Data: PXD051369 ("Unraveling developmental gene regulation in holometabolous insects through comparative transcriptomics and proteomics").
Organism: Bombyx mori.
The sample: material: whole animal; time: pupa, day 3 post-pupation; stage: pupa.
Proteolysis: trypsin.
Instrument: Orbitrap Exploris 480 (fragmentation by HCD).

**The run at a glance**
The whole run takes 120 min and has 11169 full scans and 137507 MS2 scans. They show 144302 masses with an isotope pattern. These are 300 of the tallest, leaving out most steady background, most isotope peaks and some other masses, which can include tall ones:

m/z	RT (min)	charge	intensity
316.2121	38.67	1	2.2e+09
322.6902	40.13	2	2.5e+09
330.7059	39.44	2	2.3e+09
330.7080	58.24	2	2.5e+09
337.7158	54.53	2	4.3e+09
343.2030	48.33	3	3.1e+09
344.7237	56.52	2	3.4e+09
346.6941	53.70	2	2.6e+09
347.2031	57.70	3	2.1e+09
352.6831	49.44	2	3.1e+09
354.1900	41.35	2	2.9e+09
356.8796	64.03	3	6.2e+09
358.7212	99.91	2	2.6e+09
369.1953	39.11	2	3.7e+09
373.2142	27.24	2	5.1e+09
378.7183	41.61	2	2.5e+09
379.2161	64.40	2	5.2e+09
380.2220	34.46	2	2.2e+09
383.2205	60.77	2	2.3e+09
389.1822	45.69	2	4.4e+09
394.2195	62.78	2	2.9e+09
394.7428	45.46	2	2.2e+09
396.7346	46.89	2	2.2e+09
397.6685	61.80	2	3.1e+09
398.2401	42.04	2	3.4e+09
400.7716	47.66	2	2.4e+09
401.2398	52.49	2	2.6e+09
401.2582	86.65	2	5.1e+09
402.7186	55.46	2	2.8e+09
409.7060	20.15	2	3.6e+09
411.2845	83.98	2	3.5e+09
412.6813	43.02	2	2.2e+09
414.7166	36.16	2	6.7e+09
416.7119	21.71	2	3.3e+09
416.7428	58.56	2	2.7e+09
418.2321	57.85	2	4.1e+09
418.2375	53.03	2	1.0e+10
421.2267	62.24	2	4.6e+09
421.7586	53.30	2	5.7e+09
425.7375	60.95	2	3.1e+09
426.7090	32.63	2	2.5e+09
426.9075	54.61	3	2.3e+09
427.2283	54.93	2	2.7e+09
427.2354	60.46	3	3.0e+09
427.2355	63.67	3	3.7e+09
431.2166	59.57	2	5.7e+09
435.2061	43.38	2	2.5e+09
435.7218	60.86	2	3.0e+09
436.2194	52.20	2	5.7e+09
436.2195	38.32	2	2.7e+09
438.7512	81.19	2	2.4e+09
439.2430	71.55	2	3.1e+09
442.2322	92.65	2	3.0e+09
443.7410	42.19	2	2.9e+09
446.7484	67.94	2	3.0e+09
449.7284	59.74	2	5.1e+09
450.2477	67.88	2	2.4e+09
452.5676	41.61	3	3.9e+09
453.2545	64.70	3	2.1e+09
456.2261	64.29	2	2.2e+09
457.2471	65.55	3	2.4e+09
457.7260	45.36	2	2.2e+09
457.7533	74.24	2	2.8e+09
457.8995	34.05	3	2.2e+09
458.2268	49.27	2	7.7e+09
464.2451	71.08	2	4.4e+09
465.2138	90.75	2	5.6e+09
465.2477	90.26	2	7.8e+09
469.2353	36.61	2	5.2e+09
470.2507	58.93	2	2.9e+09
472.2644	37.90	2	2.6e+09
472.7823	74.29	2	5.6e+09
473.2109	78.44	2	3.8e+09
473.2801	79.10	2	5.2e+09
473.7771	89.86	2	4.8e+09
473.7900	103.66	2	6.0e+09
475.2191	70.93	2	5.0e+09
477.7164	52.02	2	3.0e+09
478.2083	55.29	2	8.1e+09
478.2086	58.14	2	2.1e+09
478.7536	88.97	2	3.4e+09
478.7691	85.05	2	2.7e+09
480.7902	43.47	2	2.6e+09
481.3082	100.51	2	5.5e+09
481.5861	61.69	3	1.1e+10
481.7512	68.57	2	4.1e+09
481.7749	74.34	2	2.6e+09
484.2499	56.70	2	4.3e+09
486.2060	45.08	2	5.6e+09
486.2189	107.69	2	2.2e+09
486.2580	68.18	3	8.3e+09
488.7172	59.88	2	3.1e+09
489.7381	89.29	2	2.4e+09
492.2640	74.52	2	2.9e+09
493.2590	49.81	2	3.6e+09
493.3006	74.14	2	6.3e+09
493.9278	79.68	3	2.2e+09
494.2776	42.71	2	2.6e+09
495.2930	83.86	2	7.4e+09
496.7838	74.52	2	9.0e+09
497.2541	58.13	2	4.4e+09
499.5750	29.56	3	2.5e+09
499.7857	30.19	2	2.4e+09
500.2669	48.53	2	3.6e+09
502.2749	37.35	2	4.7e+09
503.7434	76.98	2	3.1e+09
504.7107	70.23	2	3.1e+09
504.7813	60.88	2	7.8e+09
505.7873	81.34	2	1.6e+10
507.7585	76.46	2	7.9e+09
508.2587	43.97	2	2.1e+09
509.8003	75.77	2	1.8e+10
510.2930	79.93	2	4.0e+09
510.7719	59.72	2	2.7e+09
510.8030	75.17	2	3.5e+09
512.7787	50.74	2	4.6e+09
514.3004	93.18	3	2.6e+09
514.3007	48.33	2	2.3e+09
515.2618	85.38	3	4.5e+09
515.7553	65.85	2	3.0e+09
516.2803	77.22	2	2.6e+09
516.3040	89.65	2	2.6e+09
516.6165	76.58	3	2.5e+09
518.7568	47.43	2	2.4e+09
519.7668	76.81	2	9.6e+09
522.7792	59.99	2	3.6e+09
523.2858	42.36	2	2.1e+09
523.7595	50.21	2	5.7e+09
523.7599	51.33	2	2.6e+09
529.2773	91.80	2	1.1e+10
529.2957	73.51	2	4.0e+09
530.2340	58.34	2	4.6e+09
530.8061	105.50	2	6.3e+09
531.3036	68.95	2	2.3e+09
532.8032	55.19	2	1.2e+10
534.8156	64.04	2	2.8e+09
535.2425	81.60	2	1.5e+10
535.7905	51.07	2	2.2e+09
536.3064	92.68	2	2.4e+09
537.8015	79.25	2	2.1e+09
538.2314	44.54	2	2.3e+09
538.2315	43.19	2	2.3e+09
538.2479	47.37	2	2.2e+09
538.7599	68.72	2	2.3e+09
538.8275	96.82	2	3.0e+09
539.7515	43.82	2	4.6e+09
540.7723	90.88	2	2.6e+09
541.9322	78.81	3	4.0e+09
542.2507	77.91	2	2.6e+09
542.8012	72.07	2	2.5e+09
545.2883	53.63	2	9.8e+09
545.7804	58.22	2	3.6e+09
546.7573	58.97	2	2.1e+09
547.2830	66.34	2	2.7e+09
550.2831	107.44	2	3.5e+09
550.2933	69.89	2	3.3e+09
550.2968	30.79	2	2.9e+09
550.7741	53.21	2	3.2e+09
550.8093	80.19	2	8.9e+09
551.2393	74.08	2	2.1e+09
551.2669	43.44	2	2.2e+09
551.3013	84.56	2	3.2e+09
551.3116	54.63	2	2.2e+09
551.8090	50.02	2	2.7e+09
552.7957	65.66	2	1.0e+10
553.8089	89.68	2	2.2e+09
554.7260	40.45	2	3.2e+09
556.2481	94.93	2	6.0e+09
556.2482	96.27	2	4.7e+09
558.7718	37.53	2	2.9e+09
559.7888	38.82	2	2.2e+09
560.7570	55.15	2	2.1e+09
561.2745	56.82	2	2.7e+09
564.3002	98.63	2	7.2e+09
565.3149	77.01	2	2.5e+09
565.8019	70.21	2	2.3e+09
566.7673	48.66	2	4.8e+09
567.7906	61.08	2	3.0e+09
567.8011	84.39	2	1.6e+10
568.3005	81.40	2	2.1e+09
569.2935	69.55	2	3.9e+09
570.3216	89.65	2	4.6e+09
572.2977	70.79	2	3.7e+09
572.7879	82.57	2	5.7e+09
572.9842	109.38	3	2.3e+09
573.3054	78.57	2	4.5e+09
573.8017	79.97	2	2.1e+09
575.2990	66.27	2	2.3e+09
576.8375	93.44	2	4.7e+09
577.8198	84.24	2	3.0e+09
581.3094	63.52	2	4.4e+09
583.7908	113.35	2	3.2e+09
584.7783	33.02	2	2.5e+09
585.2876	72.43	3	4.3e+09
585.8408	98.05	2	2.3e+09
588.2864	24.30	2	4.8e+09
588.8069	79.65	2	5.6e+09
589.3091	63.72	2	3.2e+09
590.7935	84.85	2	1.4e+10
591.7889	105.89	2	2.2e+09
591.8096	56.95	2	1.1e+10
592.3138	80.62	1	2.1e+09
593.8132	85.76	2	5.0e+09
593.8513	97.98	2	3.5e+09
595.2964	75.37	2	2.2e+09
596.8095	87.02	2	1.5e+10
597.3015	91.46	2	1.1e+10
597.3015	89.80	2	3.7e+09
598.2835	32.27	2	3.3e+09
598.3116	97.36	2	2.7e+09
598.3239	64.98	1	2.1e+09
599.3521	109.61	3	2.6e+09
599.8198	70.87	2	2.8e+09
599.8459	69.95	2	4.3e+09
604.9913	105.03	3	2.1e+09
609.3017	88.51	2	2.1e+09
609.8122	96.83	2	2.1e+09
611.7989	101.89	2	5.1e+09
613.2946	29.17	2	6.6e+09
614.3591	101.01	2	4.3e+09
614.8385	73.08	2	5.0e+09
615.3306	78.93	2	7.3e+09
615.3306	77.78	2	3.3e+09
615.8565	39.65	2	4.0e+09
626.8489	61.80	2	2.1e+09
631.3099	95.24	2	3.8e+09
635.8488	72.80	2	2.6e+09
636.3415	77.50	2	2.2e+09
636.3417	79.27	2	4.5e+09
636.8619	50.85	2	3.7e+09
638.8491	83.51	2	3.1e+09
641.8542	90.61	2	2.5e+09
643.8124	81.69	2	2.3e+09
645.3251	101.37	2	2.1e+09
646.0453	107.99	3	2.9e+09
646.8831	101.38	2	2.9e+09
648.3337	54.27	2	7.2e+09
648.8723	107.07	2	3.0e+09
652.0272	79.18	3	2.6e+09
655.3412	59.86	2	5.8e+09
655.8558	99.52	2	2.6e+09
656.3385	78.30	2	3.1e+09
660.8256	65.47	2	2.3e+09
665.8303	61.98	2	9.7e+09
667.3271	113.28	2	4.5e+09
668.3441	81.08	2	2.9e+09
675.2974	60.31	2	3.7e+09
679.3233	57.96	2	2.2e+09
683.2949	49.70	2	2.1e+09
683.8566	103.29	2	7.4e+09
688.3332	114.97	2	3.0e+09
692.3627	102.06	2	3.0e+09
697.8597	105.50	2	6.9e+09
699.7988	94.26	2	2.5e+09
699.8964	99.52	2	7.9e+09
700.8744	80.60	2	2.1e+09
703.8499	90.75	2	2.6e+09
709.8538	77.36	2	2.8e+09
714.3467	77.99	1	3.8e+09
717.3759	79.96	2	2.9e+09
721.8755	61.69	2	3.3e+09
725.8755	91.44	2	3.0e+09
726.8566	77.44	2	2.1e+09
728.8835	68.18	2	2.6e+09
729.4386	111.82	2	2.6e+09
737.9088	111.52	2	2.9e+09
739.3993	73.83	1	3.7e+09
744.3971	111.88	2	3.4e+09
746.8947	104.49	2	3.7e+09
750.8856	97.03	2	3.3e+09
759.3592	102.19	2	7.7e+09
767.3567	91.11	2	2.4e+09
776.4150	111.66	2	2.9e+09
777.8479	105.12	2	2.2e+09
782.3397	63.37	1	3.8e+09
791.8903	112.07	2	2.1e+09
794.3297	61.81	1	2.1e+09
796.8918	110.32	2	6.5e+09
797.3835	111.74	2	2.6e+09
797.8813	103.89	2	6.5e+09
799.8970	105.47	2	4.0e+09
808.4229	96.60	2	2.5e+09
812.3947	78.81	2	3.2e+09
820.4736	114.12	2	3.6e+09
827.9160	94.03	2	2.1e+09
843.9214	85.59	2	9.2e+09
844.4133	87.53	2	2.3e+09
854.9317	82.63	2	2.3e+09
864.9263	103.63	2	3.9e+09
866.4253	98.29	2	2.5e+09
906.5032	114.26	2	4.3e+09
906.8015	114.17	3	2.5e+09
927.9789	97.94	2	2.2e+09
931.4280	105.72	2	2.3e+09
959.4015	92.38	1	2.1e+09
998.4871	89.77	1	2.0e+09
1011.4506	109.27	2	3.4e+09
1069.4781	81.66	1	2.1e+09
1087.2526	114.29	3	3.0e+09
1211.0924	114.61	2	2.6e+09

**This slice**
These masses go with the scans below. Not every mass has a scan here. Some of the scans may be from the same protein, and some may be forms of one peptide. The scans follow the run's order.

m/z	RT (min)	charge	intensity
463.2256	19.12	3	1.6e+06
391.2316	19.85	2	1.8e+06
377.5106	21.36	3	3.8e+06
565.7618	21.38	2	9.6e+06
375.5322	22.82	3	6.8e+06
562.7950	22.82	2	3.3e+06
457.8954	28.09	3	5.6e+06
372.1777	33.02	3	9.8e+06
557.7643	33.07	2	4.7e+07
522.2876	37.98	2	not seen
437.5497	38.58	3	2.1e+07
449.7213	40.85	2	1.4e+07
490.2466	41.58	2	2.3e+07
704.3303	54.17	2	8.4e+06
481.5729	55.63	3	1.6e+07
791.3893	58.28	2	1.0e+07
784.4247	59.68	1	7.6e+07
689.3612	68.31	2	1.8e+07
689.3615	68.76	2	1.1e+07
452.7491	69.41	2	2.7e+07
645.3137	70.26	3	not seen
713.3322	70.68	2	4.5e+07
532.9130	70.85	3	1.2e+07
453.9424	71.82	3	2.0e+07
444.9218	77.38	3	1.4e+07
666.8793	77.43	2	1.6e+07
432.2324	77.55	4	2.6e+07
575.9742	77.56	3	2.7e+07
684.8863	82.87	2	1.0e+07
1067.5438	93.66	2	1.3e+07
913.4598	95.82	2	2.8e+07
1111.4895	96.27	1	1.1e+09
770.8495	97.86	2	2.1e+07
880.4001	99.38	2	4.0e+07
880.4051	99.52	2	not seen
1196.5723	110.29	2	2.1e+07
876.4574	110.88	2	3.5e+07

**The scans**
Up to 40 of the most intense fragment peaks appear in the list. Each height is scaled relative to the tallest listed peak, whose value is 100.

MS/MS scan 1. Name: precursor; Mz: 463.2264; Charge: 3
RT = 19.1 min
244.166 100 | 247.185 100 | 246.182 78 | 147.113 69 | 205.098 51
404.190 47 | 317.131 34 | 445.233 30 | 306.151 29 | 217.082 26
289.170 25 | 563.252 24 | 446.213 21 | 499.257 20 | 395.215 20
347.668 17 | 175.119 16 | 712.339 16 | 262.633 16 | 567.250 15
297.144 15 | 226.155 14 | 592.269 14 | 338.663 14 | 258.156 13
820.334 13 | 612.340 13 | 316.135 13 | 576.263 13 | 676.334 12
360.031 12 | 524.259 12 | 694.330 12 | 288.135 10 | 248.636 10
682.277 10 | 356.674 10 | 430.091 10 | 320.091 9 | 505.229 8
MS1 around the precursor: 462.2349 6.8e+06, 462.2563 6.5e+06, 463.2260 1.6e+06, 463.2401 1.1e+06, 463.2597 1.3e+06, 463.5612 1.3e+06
Proposed peptide: TRHESTLGM(ox)DPK
Estimated confidence: firm, 99%
Not ruled out: none in contention
Annotated peaks: 147.113 [y1], 226.155 [y2-H2O], 244.166 [y2], 258.156 [b2], 262.633 [b4++], 297.144 [b5-H2O++], 306.151 [b5++], 320.091 [GM(ox)D internal], 347.668 [b6-H2O++], 356.674 [b6++], 395.215 [b3], 524.259 [b4], 563.252 [y5], 612.340 [y6-CH4SO], 676.334 [y6], 694.330 [b6-H2O], 712.339 [b6]

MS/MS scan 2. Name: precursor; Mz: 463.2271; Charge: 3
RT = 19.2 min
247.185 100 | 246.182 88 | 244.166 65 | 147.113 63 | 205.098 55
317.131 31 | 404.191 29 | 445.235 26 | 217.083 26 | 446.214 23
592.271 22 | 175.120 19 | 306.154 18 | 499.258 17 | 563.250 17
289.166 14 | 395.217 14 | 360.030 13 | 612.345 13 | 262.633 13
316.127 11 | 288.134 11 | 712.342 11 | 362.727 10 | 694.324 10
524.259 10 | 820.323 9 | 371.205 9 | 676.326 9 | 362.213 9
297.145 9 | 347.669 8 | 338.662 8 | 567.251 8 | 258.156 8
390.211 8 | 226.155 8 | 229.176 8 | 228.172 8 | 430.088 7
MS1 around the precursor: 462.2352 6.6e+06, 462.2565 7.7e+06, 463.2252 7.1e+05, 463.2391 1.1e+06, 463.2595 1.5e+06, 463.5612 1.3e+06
The same precursor as scan 1 and at about the same time. The peaks in common include scan 1's b2, b3, b4, b4++, b6, y1, y2 and y5.
Proposed peptide: TRHESTLGM(ox)DPK
Estimated confidence: firm, 99%
Not ruled out: none in contention
Annotated peaks: 147.113 [y1], 226.155 [y2-H2O], 244.166 [y2], 258.156 [b2], 262.633 [b4++], 297.145 [b5-H2O++], 347.669 [b6-H2O++], 395.217 [b3], 524.259 [b4], 563.250 [y5], 694.324 [b6-H2O], 712.342 [b6]

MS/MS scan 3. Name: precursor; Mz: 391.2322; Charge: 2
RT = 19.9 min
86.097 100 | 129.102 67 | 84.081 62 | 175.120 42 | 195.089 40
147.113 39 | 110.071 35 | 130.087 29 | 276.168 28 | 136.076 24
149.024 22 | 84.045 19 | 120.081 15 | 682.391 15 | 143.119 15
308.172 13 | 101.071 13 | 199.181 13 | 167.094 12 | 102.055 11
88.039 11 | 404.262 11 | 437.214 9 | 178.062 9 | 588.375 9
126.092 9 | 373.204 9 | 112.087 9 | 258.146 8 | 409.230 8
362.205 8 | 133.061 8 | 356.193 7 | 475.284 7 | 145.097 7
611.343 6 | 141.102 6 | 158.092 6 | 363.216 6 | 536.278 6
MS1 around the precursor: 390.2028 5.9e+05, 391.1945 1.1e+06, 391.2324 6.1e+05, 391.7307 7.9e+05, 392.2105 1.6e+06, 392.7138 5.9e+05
Proposed peptide: VAEHVVK
Estimated confidence: good, 85%
Not ruled out: none in contention
Annotated peaks: 84.045 [E-H2O immonium], 84.081 [K-NH3 immonium], 102.055 [E immonium], 110.071 [H immonium], 129.102 [y1-H2O], 130.087 [y1-NH3], 143.119 [a2], 147.113 [y1], 437.214 [b4], 536.278 [b5], 611.343 [y5], 682.391 [y6]

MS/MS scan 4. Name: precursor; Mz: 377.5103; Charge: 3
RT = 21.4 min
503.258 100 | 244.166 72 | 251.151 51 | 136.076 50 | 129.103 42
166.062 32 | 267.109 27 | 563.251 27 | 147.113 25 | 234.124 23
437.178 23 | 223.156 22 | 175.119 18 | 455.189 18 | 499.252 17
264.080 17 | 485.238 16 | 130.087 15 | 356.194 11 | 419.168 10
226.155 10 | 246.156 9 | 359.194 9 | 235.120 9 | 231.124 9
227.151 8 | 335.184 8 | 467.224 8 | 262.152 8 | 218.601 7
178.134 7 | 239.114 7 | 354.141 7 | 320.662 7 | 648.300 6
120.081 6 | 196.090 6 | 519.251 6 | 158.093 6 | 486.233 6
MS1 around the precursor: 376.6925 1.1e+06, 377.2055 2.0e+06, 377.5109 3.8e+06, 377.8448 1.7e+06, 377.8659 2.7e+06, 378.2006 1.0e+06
Compared with scan 1, the neutral mass is about 257.15 Da lighter. The peaks in common include scan 1's y1, y2 and y5. Shifted by that mass: scan 1's b4 to 267.109 (b2 here), b6 to 455.189 (b4 here).
Proposed peptide: HESTLGM(ox)DPK
Estimated confidence: firm, 99%
Not ruled out: none in contention
Annotated peaks: 129.103 [y1-H2O], 130.087 [y1-NH3], 147.113 [y1], 226.155 [y2-H2O], 239.114 [a2], 244.166 [y2], 267.109 [b2], 354.141 [b3], 359.194 [y3], 437.178 [b4-H2O], 455.189 [b4], 499.252 [y5-CH4SO], 563.251 [y5]

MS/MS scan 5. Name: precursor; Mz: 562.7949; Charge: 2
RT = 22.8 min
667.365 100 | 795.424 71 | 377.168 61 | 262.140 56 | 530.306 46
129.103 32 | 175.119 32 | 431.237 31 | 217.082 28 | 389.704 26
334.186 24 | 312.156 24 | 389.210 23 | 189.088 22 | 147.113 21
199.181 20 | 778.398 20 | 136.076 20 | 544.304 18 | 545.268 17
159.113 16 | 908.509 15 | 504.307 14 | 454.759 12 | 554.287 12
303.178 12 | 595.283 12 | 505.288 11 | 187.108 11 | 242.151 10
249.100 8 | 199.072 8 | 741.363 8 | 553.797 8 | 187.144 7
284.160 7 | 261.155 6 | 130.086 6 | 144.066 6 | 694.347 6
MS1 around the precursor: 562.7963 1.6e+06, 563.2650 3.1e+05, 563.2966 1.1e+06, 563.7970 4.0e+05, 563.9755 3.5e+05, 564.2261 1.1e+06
Proposed peptide: DTIQHVQQR
Estimated confidence: firm, 99%
Not ruled out: none in contention
Annotated peaks: 175.119 [y1], 189.088 [a2], 199.072 [b2-H2O], 217.082 [b2], 242.151 [IQ internal], 303.178 [y2], 312.156 [b3-H2O], 334.186 [y5++], 389.704 [y6-NH3++], 431.237 [y3], 454.759 [y7++], 530.306 [y4], 554.287 [prec-NH3++], 595.283 [b5], 667.365 [y5], 694.347 [b6], 778.398 [y6-NH3], 795.424 [y6], 908.509 [y7]

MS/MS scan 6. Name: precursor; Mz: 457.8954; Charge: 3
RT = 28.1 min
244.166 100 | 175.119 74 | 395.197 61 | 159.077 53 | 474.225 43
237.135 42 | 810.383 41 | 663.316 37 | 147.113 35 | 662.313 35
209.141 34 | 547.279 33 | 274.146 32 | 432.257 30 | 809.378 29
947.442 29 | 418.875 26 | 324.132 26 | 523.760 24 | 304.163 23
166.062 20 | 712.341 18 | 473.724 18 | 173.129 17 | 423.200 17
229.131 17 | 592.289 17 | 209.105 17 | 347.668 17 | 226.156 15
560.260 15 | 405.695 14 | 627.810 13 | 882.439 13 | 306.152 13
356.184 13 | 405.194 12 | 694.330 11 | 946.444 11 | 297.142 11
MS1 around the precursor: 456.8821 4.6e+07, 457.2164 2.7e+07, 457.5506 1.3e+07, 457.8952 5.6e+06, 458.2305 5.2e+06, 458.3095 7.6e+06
Against scan 1, the neutral mass is about 15.99 Da lighter. Shared peaks include that scan's b5++, b6, y1 and y2.
Proposed peptide: TRHESTLGMDPK
Estimated confidence: good, 90%
Not ruled out: none in contention
Annotated peaks: 147.113 [y1], 226.156 [y2-H2O], 244.166 [y2], 297.142 [b5-H2O++], 306.152 [b5++], 347.668 [b6-H2O++], 694.330 [b6-H2O], 712.341 [b6], 882.439 [b8]

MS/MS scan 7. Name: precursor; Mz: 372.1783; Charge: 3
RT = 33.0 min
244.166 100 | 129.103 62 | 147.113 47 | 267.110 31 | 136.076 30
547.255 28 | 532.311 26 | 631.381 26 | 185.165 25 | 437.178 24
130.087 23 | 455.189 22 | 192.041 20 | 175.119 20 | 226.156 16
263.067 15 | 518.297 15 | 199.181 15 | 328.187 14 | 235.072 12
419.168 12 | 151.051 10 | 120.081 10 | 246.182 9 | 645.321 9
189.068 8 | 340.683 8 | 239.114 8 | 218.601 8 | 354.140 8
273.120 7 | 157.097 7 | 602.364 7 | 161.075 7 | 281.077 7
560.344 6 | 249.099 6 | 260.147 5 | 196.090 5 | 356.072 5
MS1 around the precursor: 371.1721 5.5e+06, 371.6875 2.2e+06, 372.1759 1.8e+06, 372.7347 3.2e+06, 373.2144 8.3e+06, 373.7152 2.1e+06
Relative to scan 4, this peptide measures about 16.00 Da lighter. Recurring here: that scan's b2, b3, b4, y1 and y2. Moved by the same mass: scan 4's y5 to 547.255.
Proposed peptide: HESTLGMDPK
Estimated confidence: firm, 99%
Not ruled out: none in contention
Annotated peaks: 129.103 [y1-H2O], 130.087 [y1-NH3], 147.113 [y1], 161.075 [GM-CO internal], 189.068 [GM internal], 226.156 [y2-H2O], 239.114 [a2], 244.166 [y2], 249.099 [b2-H2O], 267.110 [b2], 354.140 [b3], 437.178 [b4-H2O], 455.189 [b4], 547.255 [y5]

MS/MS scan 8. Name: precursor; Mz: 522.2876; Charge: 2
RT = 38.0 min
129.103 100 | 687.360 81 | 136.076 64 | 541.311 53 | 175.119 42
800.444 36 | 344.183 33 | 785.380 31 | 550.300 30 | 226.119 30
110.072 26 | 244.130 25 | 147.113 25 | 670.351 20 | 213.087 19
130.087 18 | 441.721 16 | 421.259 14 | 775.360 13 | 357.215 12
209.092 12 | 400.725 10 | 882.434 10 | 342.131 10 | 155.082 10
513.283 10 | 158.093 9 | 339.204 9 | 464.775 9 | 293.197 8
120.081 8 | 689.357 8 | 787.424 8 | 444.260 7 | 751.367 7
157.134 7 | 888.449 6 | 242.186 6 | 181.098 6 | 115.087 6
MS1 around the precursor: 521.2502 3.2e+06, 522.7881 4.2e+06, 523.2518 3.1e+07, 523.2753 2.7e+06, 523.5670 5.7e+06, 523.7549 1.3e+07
Proposed peptide: DKIHEFVR
Estimated confidence: firm, 99%
Not ruled out: none in contention
Annotated peaks: 110.072 [H immonium], 120.081 [F immonium], 158.093 [y1-NH3], 175.119 [y1], 226.119 [b2-H2O], 242.186 [KI internal], 244.130 [b2], 339.204 [b3-H2O], 344.183 [y5++], 357.215 [b3], 400.725 [y6++], 421.259 [y3], 464.775 [y7++], 513.283 [prec-H2O++], 550.300 [y4], 687.360 [y5], 800.444 [y6]
Likely also present: YPDEPPTAR, charge 2, m/z 523.25; its peaks: 444.260 [y4], 541.311 [y5], 670.351 [y6], 785.380 [y7], 882.434 [y8]

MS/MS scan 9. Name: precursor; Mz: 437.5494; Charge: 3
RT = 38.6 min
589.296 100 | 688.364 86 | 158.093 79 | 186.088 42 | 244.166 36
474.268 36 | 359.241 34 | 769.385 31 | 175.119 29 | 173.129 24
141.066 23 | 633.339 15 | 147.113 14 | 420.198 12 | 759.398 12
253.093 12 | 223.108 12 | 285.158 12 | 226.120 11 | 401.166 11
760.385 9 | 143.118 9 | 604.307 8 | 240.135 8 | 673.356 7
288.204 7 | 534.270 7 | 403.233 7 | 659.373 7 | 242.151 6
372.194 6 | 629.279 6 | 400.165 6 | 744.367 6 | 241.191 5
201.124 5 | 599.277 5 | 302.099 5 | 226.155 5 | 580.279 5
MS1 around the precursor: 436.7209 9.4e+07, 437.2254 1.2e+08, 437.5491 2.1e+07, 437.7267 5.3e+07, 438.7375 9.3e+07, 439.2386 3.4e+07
Proposed peptide: unassigned
Some peaks fit a peptide that may have been co-isolated: NAVDDAIR, charge 2, m/z 437.23; its peaks: 175.119 [y1], 186.088 [b2], 285.158 [b3], 288.204 [y2], 359.241 [y3], 474.268 [y4], 589.296 [y5], 688.364 [y6], 759.398 [y7]

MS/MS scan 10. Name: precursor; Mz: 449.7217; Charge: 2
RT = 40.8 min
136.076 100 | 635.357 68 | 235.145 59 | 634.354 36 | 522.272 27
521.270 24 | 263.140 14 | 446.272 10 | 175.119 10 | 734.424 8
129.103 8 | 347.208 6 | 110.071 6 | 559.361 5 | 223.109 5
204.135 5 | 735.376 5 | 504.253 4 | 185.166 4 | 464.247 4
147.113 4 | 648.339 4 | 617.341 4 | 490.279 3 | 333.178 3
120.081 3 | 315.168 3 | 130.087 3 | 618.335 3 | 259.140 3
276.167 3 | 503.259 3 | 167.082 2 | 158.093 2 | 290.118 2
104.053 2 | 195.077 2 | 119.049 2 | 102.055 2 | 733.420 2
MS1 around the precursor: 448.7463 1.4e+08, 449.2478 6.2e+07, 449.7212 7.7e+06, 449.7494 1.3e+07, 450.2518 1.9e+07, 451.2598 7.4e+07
Proposed peptide: YSAMIEGK
Estimated confidence: good, 85%
Not ruled out: none in contention
Annotated peaks: 102.055 [E immonium], 104.053 [M immonium], 129.103 [y1-H2O], 130.087 [y1-NH3], 136.076 [Y immonium], 147.113 [y1], 204.135 [y2], 223.109 [a2], 290.118 [SAM internal], 315.168 [y3-H2O], 333.178 [y3], 648.339 [y6], 735.376 [y7]

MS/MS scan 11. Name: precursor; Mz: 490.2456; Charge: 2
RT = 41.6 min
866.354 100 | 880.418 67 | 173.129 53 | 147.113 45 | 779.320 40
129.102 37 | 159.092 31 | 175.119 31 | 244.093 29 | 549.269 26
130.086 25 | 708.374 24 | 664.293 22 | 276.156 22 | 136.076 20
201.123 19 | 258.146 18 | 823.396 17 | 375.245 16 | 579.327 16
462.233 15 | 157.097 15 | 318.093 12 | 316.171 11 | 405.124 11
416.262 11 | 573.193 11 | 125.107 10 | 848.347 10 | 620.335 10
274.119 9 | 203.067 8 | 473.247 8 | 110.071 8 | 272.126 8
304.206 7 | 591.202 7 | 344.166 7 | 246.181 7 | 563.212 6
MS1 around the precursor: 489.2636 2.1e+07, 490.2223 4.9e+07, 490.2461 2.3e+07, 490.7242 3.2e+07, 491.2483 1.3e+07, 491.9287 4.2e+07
Proposed peptide: VGDEYLQR
Estimated confidence: firm, 99%
Not ruled out: none in contention
Annotated peaks: 129.102 [a2], 136.076 [Y immonium], 157.097 [b2], 175.119 [y1], 272.126 [b3], 416.262 [y3], 579.327 [y4], 708.374 [y5], 823.396 [y6], 880.418 [y7]
Likely also present: LSDDSWEK, charge 2, m/z 490.22; its peaks: 147.113 [y1], 201.123 [b2], 276.156 [y2], 462.233 [y3], 549.269 [y4], 664.293 [y5], 779.320 [y6], 866.354 [y7]

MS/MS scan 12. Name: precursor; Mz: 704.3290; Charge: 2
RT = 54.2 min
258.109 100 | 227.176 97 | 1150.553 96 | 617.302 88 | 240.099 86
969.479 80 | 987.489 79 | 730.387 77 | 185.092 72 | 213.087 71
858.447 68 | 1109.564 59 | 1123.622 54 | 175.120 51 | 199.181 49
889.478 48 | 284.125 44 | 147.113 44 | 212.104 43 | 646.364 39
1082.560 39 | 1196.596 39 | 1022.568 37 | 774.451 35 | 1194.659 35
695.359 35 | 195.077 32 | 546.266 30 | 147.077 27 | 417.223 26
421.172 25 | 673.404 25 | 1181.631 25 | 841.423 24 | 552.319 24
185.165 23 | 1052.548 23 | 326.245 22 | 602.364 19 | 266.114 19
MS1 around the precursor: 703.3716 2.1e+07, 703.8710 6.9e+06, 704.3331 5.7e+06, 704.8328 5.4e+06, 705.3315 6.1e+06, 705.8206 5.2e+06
Proposed peptide: none found
Some peaks fit a peptide that may have been co-isolated: NPSGYDTATINVR, charge 2, m/z 704.35; its peaks: 175.120 [y1], 212.104 [b2], 602.364 [y5], 673.404 [y6], 774.451 [y7], 889.478 [y8], 1109.564 [y10], 1196.596 [y11]

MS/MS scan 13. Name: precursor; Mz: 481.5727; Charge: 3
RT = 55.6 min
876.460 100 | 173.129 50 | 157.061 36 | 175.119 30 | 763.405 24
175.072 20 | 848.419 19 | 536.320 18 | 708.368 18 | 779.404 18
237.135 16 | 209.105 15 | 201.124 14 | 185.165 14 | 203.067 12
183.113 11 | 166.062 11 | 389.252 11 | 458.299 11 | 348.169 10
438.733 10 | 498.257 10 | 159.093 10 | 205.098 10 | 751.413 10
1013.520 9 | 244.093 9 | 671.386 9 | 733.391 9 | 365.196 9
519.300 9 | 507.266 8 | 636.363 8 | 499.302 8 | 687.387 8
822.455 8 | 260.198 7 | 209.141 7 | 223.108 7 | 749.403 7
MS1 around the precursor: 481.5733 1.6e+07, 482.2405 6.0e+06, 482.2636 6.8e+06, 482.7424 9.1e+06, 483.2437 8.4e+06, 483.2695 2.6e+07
Proposed peptide: SDQVHPAGDFTLR
Estimated confidence: firm, 99%
Not ruled out: none in contention
Annotated peaks: 175.072 [a2], 175.119 [y1], 203.067 [b2], 209.141 [VH-CO internal], 237.135 [VH internal], 244.093 [DQ internal], 365.196 [QVH internal], 389.252 [y3], 438.733 [y8++], 498.257 [y9-H2O++], 507.266 [y9++], 536.320 [y4], 708.368 [y6], 779.404 [y7], 876.460 [y8], 1013.520 [y9]

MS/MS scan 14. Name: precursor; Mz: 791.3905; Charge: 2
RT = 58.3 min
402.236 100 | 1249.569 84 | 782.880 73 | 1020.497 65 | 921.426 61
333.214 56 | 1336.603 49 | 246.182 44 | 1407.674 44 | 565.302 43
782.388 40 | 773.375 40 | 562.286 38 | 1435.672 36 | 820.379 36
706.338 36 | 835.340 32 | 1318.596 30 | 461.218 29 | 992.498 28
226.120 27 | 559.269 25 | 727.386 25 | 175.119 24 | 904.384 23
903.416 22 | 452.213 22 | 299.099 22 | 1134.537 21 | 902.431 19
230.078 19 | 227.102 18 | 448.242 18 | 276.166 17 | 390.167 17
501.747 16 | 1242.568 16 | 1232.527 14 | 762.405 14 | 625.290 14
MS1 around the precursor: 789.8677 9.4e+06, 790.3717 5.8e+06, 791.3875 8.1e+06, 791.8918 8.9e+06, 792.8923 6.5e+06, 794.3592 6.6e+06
Proposed peptide: RC(cam)ELFNTVNDSVK
Estimated confidence: firm, 99%
Not ruled out: none in contention
Annotated peaks: 230.078 [ND internal], 246.182 [y2], 333.214 [y3], 448.242 [y4], 452.213 [b7-H2O++], 461.218 [b7++], 501.747 [b8-H2O++], 559.269 [b4], 562.286 [y5], 625.290 [b10++], 706.338 [b5], 762.405 [y7], 782.388 [prec-H2O++], 782.880 [prec-NH3++], 820.379 [b6], 903.416 [b7-H2O], 921.426 [b7], 992.498 [a8], 1020.497 [b8], 1134.537 [b9], 1249.569 [b10], 1318.596 [b11-H2O], 1336.603 [b11], 1407.674 [y12-H2O], 1435.672 [b12]

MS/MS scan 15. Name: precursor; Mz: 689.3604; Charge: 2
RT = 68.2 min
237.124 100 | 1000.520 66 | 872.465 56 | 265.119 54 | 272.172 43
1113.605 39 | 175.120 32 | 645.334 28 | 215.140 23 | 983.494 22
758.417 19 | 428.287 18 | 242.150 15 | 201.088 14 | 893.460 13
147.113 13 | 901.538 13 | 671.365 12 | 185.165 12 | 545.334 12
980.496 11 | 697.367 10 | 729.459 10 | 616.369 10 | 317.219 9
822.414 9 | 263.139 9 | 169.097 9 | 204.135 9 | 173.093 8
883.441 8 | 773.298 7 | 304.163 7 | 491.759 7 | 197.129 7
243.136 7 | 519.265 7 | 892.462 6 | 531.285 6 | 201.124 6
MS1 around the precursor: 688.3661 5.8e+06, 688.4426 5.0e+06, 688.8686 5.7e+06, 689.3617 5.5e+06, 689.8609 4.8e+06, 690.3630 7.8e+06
Proposed peptide: TYIQNLNNLER
Estimated confidence: firm, 99%
Not ruled out: none in contention
Annotated peaks: 175.120 [y1], 215.140 [LE-CO internal], 237.124 [a2], 242.150 [IQ internal], 243.136 [LE internal], 265.119 [b2], 304.163 [y2], 491.759 [y8-H2O++], 531.285 [y4], 645.334 [y5], 758.417 [y6], 872.465 [y7], 983.494 [y8-NH3], 1000.520 [y8], 1113.605 [y9]

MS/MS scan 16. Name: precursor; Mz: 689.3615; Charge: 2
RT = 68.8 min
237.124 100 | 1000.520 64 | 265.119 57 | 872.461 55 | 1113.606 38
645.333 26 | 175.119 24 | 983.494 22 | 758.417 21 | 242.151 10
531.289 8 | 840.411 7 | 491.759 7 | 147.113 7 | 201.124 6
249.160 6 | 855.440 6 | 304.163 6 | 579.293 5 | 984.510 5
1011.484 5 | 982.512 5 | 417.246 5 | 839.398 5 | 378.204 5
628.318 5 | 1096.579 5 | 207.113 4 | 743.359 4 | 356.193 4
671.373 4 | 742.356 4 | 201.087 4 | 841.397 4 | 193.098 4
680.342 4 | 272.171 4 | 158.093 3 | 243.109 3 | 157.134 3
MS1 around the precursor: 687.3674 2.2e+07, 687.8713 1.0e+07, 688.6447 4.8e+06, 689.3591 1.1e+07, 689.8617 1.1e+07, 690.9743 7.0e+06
The same precursor as scan 15. The peaks in common include that scan's y1, y2, y4, y5, y6, y7, y8 and y9.
Proposed peptide: TYIQNLNNLER
Estimated confidence: firm, 99%
Not ruled out: none in contention
Annotated peaks: 158.093 [y1-NH3], 175.119 [y1], 237.124 [a2], 242.151 [IQ internal], 243.109 [QN internal], 265.119 [b2], 304.163 [y2], 356.193 [IQN internal], 378.204 [b3], 417.246 [y3], 491.759 [y8-H2O++], 531.289 [y4], 645.333 [y5], 758.417 [y6], 855.440 [y7-NH3], 872.461 [y7], 982.512 [y8-H2O], 983.494 [y8-NH3], 1000.520 [y8], 1096.579 [y9-NH3], 1113.606 [y9]

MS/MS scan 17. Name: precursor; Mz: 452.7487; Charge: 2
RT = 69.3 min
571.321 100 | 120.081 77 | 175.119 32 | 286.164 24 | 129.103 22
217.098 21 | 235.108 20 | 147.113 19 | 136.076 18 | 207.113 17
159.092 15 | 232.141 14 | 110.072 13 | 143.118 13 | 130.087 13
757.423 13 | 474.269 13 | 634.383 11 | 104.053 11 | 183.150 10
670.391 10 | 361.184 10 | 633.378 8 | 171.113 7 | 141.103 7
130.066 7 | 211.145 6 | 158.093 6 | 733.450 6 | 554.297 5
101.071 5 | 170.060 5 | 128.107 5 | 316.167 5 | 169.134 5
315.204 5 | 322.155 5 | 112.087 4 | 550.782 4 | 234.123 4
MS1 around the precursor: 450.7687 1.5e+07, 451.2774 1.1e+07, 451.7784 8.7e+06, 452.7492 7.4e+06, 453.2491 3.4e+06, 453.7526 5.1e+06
Proposed peptide: FSVPLEGR
Estimated confidence: firm, 99%
Not ruled out: none in contention
Annotated peaks: 112.087 [R-NH3 immonium], 120.081 [F immonium], 158.093 [y1-NH3], 175.119 [y1], 183.150 [PL-CO internal], 207.113 [a2], 211.145 [PL internal], 217.098 [b2-H2O], 232.141 [y2], 235.108 [b2], 286.164 [y5++], 316.167 [b3-H2O], 361.184 [y3], 474.269 [y4], 554.297 [y5-NH3], 571.321 [y5], 670.391 [y6], 757.423 [y7]

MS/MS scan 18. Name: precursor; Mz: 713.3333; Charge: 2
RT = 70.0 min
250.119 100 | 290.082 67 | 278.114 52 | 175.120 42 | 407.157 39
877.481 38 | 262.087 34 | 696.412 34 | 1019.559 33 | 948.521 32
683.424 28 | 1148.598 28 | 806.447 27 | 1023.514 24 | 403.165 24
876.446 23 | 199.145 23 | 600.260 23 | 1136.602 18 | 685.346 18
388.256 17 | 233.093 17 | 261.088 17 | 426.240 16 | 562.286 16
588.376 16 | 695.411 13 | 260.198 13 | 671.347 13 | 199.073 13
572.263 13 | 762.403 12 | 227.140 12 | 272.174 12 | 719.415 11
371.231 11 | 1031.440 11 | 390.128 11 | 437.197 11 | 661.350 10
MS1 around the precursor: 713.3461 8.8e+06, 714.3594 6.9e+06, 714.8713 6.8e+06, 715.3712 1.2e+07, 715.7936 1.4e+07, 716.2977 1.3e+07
Relative to scan 14, this peptide measures about 156.11 Da lighter. Shared peaks include scan 14's y5 and y7. Shifted by that mass: that scan's b4 to 403.165 (b3 here).
Proposed peptide: C(cam)ELFNTVNDSVK
Estimated confidence: good, 90%
Not ruled out: none in contention
Annotated peaks: 262.087 [a2], 290.082 [b2], 403.165 [b3], 562.286 [y5], 661.350 [y6], 762.403 [y7], 876.446 [y8], 1023.514 [y9], 1136.602 [y10]
Likely also present: NYEAAASMTVQLK, charge 2, m/z 713.36; its peaks: 260.198 [y2], 278.114 [b2], 388.256 [y3], 407.157 [b3], 588.376 [y5], 719.415 [y6], 806.447 [y7], 877.481 [y8], 948.521 [y9], 1019.559 [y10], 1148.598 [y11]

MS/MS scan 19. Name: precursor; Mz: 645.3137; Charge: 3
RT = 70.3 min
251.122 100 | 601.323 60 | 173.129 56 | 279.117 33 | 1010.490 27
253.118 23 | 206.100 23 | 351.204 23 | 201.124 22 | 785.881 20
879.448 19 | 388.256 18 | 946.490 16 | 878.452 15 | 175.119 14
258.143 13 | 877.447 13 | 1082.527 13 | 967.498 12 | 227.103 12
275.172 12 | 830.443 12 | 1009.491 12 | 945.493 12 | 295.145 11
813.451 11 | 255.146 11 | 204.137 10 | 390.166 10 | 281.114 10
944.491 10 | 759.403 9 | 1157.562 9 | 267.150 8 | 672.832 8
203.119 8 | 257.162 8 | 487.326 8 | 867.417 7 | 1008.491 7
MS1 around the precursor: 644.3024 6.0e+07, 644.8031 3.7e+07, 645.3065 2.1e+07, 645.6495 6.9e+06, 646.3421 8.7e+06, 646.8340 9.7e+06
Proposed peptide: TVYPEYVDHADVQLER
Estimated confidence: firm, 99%
Not ruled out: none in contention
Annotated peaks: 173.129 [a2], 175.119 [y1], 201.124 [b2], 390.166 [YPE internal], 672.832 [y11++], 759.403 [y6], 785.881 [y13++], 830.443 [y7], 867.417 [y14++], 967.498 [y8], 1082.527 [y9]
Likely also present: MFMNM(ox)EVLQK, charge 2, m/z 643.80; its peaks: 275.172 [y2], 279.117 [b2], 388.256 [y3], 487.326 [y4], 877.447 [y7], 1008.491 [y8]

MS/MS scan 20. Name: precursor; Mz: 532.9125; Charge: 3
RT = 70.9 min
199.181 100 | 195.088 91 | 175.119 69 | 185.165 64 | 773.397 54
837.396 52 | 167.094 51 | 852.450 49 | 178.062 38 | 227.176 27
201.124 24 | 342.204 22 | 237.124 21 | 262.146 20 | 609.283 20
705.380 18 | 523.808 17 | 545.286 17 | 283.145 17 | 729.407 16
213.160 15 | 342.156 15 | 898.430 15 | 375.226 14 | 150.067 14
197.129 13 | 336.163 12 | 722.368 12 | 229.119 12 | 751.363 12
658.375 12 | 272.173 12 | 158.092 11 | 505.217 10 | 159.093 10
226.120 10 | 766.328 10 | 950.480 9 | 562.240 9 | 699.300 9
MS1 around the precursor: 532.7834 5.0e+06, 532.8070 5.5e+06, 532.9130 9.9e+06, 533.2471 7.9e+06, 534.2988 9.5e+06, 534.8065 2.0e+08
Proposed peptide: GHFYGHFNFDLDK
Estimated confidence: firm, 99%
Not ruled out: none in contention
Annotated peaks: 167.094 [a2], 195.088 [b2], 342.156 [b3], 375.226 [y3], 505.217 [b4], 562.240 [b5], 699.300 [b6], 751.363 [y6], 898.430 [y7]

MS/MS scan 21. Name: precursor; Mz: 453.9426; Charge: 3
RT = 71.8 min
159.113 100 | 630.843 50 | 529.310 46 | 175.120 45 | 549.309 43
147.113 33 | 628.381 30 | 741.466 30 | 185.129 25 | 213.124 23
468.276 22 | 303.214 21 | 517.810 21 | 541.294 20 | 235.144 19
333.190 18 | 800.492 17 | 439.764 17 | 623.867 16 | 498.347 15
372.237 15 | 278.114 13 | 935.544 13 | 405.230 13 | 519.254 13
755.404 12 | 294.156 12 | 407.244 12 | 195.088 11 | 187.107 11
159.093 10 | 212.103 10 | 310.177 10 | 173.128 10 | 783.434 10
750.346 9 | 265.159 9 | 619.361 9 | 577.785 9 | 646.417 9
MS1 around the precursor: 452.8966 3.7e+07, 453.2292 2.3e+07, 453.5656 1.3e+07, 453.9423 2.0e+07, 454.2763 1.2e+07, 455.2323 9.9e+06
Proposed peptide: no reliable match

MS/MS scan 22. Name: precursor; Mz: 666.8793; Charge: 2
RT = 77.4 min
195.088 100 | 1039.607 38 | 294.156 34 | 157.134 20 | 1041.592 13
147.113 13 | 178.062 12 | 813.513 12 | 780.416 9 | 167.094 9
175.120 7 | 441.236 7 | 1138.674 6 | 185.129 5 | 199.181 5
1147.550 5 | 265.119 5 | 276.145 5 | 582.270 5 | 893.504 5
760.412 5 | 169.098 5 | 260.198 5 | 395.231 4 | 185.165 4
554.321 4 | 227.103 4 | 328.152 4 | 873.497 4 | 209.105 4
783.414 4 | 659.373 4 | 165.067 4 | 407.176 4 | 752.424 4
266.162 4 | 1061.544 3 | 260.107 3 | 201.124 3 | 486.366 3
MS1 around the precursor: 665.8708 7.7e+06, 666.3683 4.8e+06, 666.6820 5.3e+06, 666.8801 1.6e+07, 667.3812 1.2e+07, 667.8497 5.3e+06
Proposed peptide: GHVPEPTELLLK
Estimated confidence: firm, 99%
Not ruled out: none in contention
Annotated peaks: 147.113 [y1], 167.094 [a2], 195.088 [b2], 227.103 [PE internal], 260.198 [y2], 266.162 [a3], 276.145 [b3-H2O], 294.156 [b3], 328.152 [EPT internal], 441.236 [PTEL internal], 486.366 [y4], 554.321 [PTELL internal], 813.513 [y7], 1039.607 [y9], 1138.674 [y10]

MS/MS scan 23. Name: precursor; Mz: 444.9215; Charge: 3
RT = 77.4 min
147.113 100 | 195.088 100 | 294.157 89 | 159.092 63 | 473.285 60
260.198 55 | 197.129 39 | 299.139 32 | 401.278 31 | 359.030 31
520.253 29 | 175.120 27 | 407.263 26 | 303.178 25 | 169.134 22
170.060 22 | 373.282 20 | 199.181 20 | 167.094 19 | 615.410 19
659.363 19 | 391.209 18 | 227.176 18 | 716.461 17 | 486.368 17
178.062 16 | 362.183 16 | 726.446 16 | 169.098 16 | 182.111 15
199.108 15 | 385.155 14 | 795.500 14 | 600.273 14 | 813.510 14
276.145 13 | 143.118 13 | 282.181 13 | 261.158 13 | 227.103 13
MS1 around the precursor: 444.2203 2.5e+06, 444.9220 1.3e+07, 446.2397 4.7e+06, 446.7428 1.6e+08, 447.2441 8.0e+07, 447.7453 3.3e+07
The same neutral mass as scan 22, in a different charge state and at about the same time. Shared peaks include scan 22's b2, b3, y1, y2, y4 and y7.
Proposed peptide: GHVPEPTELLLK
Estimated confidence: firm, 99%
Not ruled out: none in contention
Annotated peaks: 147.113 [y1], 167.094 [a2], 169.134 [VP-CO internal], 195.088 [b2], 197.129 [VP internal], 199.108 [PT internal], 199.181 [LL-CO internal], 227.103 [PE internal], 227.176 [LL internal], 260.198 [y2], 276.145 [b3-H2O], 294.157 [b3], 373.282 [y3], 391.209 [b4], 407.263 [y7++], 486.368 [y4], 520.253 [b5], 615.410 [y5], 716.461 [y6], 795.500 [y7-H2O], 813.510 [y7]

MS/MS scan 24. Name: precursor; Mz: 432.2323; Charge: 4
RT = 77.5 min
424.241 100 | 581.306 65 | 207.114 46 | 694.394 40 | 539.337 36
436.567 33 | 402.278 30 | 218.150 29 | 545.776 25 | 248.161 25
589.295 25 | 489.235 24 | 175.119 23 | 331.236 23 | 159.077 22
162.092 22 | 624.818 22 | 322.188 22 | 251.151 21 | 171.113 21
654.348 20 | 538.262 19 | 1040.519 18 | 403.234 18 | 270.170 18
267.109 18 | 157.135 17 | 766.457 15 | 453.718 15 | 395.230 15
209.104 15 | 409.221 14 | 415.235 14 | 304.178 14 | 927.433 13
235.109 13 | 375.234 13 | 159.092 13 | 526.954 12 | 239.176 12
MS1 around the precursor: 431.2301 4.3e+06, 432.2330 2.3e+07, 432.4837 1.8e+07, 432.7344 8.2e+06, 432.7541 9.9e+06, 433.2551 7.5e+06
Proposed peptide: FSALHEFQNLHALAK
Estimated confidence: firm, 99%
Not ruled out: none in contention
Annotated peaks: 207.114 [a2], 218.150 [y2], 235.109 [b2], 270.170 [y5++], 322.188 [ALH internal], 331.236 [y3], 402.278 [y4], 409.221 [SALH internal], 436.567 [y11+++], 526.954 [y14+++], 539.337 [y5], 654.348 [y11++], 766.457 [y7]

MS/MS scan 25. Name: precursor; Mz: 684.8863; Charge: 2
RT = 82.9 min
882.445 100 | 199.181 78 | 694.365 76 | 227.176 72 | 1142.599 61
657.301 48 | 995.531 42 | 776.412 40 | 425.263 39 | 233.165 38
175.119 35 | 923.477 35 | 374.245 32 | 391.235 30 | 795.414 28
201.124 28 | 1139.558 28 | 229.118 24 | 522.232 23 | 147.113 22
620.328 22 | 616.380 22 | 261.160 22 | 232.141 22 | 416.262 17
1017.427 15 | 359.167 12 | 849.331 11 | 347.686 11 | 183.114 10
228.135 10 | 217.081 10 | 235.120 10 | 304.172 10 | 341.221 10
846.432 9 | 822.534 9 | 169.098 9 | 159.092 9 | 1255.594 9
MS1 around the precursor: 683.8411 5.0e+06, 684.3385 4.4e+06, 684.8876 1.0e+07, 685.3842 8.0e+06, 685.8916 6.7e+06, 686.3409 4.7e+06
Proposed peptide: LIFLSTPGDHLR
Estimated confidence: firm, 99%
Not ruled out: none in contention
Annotated peaks: 175.119 [y1], 183.114 [LS-H2O internal], 199.181 [a2], 201.124 [LS internal], 227.176 [b2], 233.165 [IF-CO internal], 261.160 [IF internal], 347.686 [y6++], 374.245 [b3], 425.263 [y3], 694.365 [y6], 795.414 [y7], 882.445 [y8], 995.531 [y9], 1142.599 [y10]

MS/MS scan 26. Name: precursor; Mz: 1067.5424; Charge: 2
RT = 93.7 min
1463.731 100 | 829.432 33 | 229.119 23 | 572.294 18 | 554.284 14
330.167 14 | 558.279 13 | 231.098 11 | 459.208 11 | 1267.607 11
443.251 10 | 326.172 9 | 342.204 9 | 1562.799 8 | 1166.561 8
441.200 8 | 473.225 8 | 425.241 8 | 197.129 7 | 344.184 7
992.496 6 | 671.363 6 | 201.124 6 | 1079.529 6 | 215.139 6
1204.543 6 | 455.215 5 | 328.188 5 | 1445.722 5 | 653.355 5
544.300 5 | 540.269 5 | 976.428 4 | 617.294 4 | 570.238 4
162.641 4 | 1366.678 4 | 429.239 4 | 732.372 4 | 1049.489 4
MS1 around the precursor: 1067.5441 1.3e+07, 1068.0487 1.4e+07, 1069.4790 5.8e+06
Proposed peptide: VEITEVPVTSSYPEDEVLK
Estimated confidence: firm, 99%
Not ruled out: none in contention
Annotated peaks: 197.129 [VP internal], 201.124 [a2], 215.139 [IT internal], 229.119 [b2], 231.098 [TE internal], 326.172 [EVP internal], 330.167 [TEV internal], 342.204 [b3], 344.184 [EIT internal], 425.241 [b4-H2O], 443.251 [b4], 473.225 [EITE internal], 540.269 [y9++], 544.300 [a5], 554.284 [b5-H2O], 572.294 [b5], 653.355 [b6-H2O], 671.363 [b6], 829.432 [y7], 992.496 [y8], 1079.529 [y9], 1166.561 [y10], 1267.607 [y11], 1366.678 [y12], 1445.722 [y13-H2O], 1463.731 [y13], 1562.799 [y14]

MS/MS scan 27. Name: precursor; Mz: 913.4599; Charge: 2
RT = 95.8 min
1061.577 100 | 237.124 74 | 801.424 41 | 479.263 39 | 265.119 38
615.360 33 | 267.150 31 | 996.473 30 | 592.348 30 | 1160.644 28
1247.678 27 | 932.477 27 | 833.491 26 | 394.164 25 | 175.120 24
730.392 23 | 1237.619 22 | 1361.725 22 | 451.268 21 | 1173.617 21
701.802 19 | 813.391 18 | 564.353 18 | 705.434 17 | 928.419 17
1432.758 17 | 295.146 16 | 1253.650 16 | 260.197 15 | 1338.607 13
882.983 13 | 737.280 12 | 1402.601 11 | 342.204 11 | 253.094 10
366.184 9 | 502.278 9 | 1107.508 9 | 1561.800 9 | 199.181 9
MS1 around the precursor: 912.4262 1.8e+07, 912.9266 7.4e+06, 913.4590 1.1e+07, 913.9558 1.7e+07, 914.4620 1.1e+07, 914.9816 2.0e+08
Proposed peptide: TYEANSVFLADINNVR
Estimated confidence: firm, 99%
Not ruled out: none in contention
Annotated peaks: 175.120 [y1], 237.124 [a2], 265.119 [b2], 394.164 [b3], 502.278 [y4], 615.360 [y5], 730.392 [y6], 801.424 [y7], 1061.577 [y9], 1160.644 [y10], 1247.678 [y11], 1361.725 [y12], 1432.758 [y13], 1561.800 [y14]

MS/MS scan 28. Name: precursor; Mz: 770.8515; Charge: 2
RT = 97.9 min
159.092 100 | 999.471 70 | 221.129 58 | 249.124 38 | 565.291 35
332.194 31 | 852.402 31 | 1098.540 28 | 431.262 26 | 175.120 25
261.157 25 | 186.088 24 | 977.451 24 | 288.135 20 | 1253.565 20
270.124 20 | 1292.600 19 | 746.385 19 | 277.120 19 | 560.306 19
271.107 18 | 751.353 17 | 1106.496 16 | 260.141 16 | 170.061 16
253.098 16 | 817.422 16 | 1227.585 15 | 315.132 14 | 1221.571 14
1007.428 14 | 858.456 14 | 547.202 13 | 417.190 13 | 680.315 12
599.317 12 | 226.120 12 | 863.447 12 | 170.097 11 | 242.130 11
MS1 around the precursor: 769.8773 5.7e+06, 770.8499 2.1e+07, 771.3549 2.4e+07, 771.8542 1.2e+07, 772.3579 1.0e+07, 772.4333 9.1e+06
Proposed peptide: WTFEC(cam)AWEVANK
Estimated confidence: firm, 99%
Not ruled out: none in contention
Annotated peaks: 159.092 [W immonium], 260.141 [a2], 261.157 [y2], 270.124 [b2-H2O], 288.135 [b2], 332.194 [y3], 417.190 [b3-H2O], 431.262 [y4], 547.202 [EC(cam)AW internal], 560.306 [y5], 746.385 [y6], 817.422 [y7], 977.451 [y8], 1106.496 [y9], 1253.565 [y10]

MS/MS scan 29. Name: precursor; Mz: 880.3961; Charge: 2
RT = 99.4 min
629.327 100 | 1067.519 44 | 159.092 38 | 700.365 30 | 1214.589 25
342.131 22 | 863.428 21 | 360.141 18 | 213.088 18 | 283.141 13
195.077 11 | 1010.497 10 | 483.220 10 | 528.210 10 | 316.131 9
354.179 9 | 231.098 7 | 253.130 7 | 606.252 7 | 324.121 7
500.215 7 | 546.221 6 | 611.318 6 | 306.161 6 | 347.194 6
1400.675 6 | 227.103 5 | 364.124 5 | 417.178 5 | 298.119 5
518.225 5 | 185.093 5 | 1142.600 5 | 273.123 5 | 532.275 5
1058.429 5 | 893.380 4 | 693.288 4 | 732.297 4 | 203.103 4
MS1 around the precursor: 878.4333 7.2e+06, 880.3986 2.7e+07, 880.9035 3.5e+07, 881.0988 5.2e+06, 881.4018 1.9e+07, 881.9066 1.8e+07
Proposed peptide: ETEWFGFYAPGQAEK
Estimated confidence: good, 90%
Not ruled out: none in contention
Annotated peaks: 159.092 [W immonium], 203.103 [a2], 213.088 [b2-H2O], 231.098 [b2], 283.141 [PGQ internal], 298.119 [EW-H2O internal], 316.131 [EW internal], 342.131 [b3-H2O], 347.194 [y3], 354.179 [APGQ internal], 360.141 [b3], 417.178 [TEW internal], 483.220 [PGQAE internal], 518.225 [a4], 528.210 [b4-H2O], 532.275 [y5], 546.221 [b4], 611.318 [y6-H2O], 629.327 [y6], 693.288 [b5], 700.365 [y7], 732.297 [b6-H2O], 863.428 [y8], 1010.497 [y9], 1067.519 [y10], 1214.589 [y11], 1400.675 [y12]

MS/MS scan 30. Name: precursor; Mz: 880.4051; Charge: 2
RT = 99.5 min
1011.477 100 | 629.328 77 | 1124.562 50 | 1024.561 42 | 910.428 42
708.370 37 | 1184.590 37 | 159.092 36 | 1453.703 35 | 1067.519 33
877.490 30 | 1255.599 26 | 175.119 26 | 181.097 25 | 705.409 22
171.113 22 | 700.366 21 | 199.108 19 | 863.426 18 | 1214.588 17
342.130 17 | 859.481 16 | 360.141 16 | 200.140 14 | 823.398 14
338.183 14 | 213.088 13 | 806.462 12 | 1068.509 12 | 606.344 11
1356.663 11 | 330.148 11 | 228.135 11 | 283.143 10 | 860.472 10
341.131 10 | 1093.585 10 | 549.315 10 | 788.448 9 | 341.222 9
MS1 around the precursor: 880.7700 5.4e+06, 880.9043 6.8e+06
The same precursor as scan 29 and at about the same time. Shared peaks include scan 29's b3, y6, y7, y8, y10 and y11.
Proposed peptide: ETEWFGFYAPGQAEK
Estimated confidence: good, 90%
Not ruled out: none in contention
Annotated peaks: 159.092 [W immonium], 213.088 [b2-H2O], 283.143 [PGQ internal], 342.130 [b3-H2O], 360.141 [b3], 629.328 [y6], 700.366 [y7], 863.426 [y8], 1067.519 [y10], 1214.588 [y11]
Likely also present: NLLAHGVTAFC(cam)PTMITSDQEIYR, charge 3, m/z 879.77; its peaks: 175.119 [y1], 228.135 [b2], 338.183 [y2], 341.222 [b3], 549.315 [b5], 705.409 [b7], 708.370 [y5], 823.398 [y6], 877.490 [b9], 910.428 [y7], 1011.477 [y8], 1024.561 [b10], 1124.562 [y9], 1184.590 [b11], 1255.599 [y10], 1453.703 [y12]

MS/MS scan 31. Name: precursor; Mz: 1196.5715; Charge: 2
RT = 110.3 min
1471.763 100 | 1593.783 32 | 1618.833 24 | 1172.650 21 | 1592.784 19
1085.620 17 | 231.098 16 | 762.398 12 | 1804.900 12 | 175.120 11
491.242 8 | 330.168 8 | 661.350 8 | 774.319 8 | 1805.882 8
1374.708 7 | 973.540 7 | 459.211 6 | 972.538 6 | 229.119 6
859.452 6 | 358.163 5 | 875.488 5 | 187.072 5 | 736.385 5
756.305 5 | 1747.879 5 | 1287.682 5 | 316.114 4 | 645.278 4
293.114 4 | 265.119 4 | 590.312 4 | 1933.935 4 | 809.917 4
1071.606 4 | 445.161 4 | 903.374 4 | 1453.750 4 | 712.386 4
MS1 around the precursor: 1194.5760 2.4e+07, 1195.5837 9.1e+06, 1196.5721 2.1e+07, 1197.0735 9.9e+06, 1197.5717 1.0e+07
Proposed peptide: TEVEEGEFPSDSPLLTAVNAMR
Estimated confidence: firm, 99%
Not ruled out: none in contention
Annotated peaks: 175.120 [y1], 187.072 [EG internal], 229.119 [EV internal], 231.098 [b2], 316.114 [EEG internal], 330.168 [b3], 358.163 [EVE internal], 445.161 [EEGE internal], 459.211 [b4], 491.242 [y4], 590.312 [y5], 645.278 [b6], 661.350 [y6], 736.385 [y14++], 756.305 [b7-H2O], 762.398 [y7], 774.319 [b7], 809.917 [y15++], 875.488 [y8], 903.374 [b8-H2O], 1085.620 [y10], 1172.650 [y11], 1287.682 [y12], 1374.708 [y13], 1453.750 [y14-H2O], 1471.763 [y14], 1618.833 [y15], 1747.879 [y16], 1804.900 [y17], 1933.935 [y18]

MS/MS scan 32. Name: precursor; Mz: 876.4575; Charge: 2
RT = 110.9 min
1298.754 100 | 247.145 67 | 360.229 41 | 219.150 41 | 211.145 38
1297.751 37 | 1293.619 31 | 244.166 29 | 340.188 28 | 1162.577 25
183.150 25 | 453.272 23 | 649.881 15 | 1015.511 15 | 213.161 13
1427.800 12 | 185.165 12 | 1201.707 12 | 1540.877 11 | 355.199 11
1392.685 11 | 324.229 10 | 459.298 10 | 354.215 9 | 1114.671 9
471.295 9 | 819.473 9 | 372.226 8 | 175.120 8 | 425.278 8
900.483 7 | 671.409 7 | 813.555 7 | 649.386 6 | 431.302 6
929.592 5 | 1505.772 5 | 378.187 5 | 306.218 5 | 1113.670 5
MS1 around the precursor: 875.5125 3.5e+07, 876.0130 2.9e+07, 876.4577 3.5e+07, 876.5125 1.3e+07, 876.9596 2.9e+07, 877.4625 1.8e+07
Proposed peptide: FVLVMFDNDSIVQPK
Estimated confidence: firm, 99%
Not ruled out: none in contention
Annotated peaks: 185.165 [VL-CO internal], 213.161 [VL internal], 219.150 [a2], 244.166 [y2], 247.145 [b2], 354.215 [y3-H2O], 355.199 [y3-NH3], 360.229 [b3], 372.226 [y3], 378.187 [VMF internal], 431.302 [a4], 459.298 [b4], 471.295 [y4], 671.409 [y6], 900.483 [y8], 1015.511 [y9], 1162.577 [y10], 1293.619 [y11], 1392.685 [y12], 1505.772 [y13]
Likely also present: LPLEPSGGADTVVLLIR, charge 2, m/z 875.51; its peaks: 175.120 [y1], 211.145 [b2], 324.229 [b3], 453.272 [b4], 813.555 [y7], 1113.670 [y11], 1297.751 [y13]

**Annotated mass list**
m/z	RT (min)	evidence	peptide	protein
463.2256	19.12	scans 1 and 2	TRHESTLGM(ox)DPK	RpL29
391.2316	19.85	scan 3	VAEHVVK	Protein 5NUC (A0A8R2HQZ0)
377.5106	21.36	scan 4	HESTLGM(ox)DPK	RpL29
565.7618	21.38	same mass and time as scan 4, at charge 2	HESTLGM(ox)DPK	RpL29
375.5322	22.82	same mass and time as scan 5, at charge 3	DTIQHVQQR	Glycogen [starch] synthase (A0A8R2R433)
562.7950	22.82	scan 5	DTIQHVQQR	Glycogen [starch] synthase (A0A8R2R433)
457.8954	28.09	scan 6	TRHESTLGMDPK	RpL29
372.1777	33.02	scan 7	HESTLGMDPK	RpL29
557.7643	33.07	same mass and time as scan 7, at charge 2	HESTLGMDPK	RpL29
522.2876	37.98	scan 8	DKIHEFVR	Glycogen [starch] synthase (A0A8R2R433)
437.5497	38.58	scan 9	no label	-
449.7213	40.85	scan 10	YSAMIEGK	Protein 5NUC (A0A8R2HQZ0)
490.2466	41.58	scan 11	VGDEYLQR	Protein 5NUC (A0A8R2HQZ0)
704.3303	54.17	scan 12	no label	-
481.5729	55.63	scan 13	SDQVHPAGDFTLR	Protein 5NUC (A0A8R2HQZ0)
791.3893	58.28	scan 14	RC(cam)ELFNTVNDSVK	Glycogen [starch] synthase (A0A8R2R433)
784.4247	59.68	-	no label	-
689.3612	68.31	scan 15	TYIQNLNNLER	Palmitoyl-protein thioesterase 1 (A0A8R2AKX1)
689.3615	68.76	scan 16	TYIQNLNNLER	Palmitoyl-protein thioesterase 1 (A0A8R2AKX1)
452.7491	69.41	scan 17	FSVPLEGR	Protein 5NUC (A0A8R2HQZ0)
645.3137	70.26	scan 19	TVYPEYVDHADVQLER	Glycogen [starch] synthase (A0A8R2R433)
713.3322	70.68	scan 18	C(cam)ELFNTVNDSVK	Glycogen [starch] synthase (A0A8R2R433)
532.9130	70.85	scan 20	GHFYGHFNFDLDK	Glycogen [starch] synthase (A0A8R2R433)
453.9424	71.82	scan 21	no label	-
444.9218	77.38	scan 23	GHVPEPTELLLK	Glycogen [starch] synthase (A0A8R2R433)
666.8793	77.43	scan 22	GHVPEPTELLLK	Glycogen [starch] synthase (A0A8R2R433)
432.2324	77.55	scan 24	FSALHEFQNLHALAK	Glycogen [starch] synthase (A0A8R2R433)
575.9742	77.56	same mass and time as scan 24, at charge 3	FSALHEFQNLHALAK	Glycogen [starch] synthase (A0A8R2R433)
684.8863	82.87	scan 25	LIFLSTPGDHLR	Palmitoyl-protein thioesterase 1 (A0A8R2AKX1)
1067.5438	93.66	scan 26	VEITEVPVTSSYPEDEVLK	Protein 5NUC (A0A8R2HQZ0)
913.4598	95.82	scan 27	TYEANSVFLADINNVR	Palmitoyl-protein thioesterase 1 (A0A8R2AKX1)
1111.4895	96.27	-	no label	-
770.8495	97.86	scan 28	WTFEC(cam)AWEVANK	Glycogen [starch] synthase (A0A8R2R433)
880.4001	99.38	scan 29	ETEWFGFYAPGQAEK	Palmitoyl-protein thioesterase 1 (A0A8R2AKX1)
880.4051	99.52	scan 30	ETEWFGFYAPGQAEK	Palmitoyl-protein thioesterase 1 (A0A8R2AKX1)
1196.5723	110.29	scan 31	TEVEEGEFPSDSPLLTAVNAMR	Glycogen [starch] synthase (A0A8R2R433)
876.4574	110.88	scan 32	FVLVMFDNDSIVQPK	Palmitoyl-protein thioesterase 1 (A0A8R2AKX1)

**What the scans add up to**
- Scans 1, 2, 4, 6 and 7: 2 peptides of 60S ribosomal protein L29 (RpL29, Q5UAQ9). These scans cover residues 27-38 of its 73 residues.
- Scans 3, 10, 11, 13, 17 and 26: 6 peptides of Protein 5NUC (A0A8R2HQZ0). These scans cover residues 316-334, 340-347, 355-362, 399-411 and 471-485 of its 650 residues.
- Scans 5, 8, 14, 18, 19, 20, 22, 23, 24, 28 and 31: 10 peptides of Glycogen [starch] synthase (A0A8R2R433). These scans cover residues 35-46, 82-103, 299-334, 403-411, 423-434, 474-486 and 627-642 of its 732 residues.
- Scans 15, 16, 25, 27, 29, 30 and 32: 5 peptides of Palmitoyl-protein thioesterase 1 (A0A8R2AKX1). These scans cover residues 182-197, 202-242 and 268-279 of its 296 residues.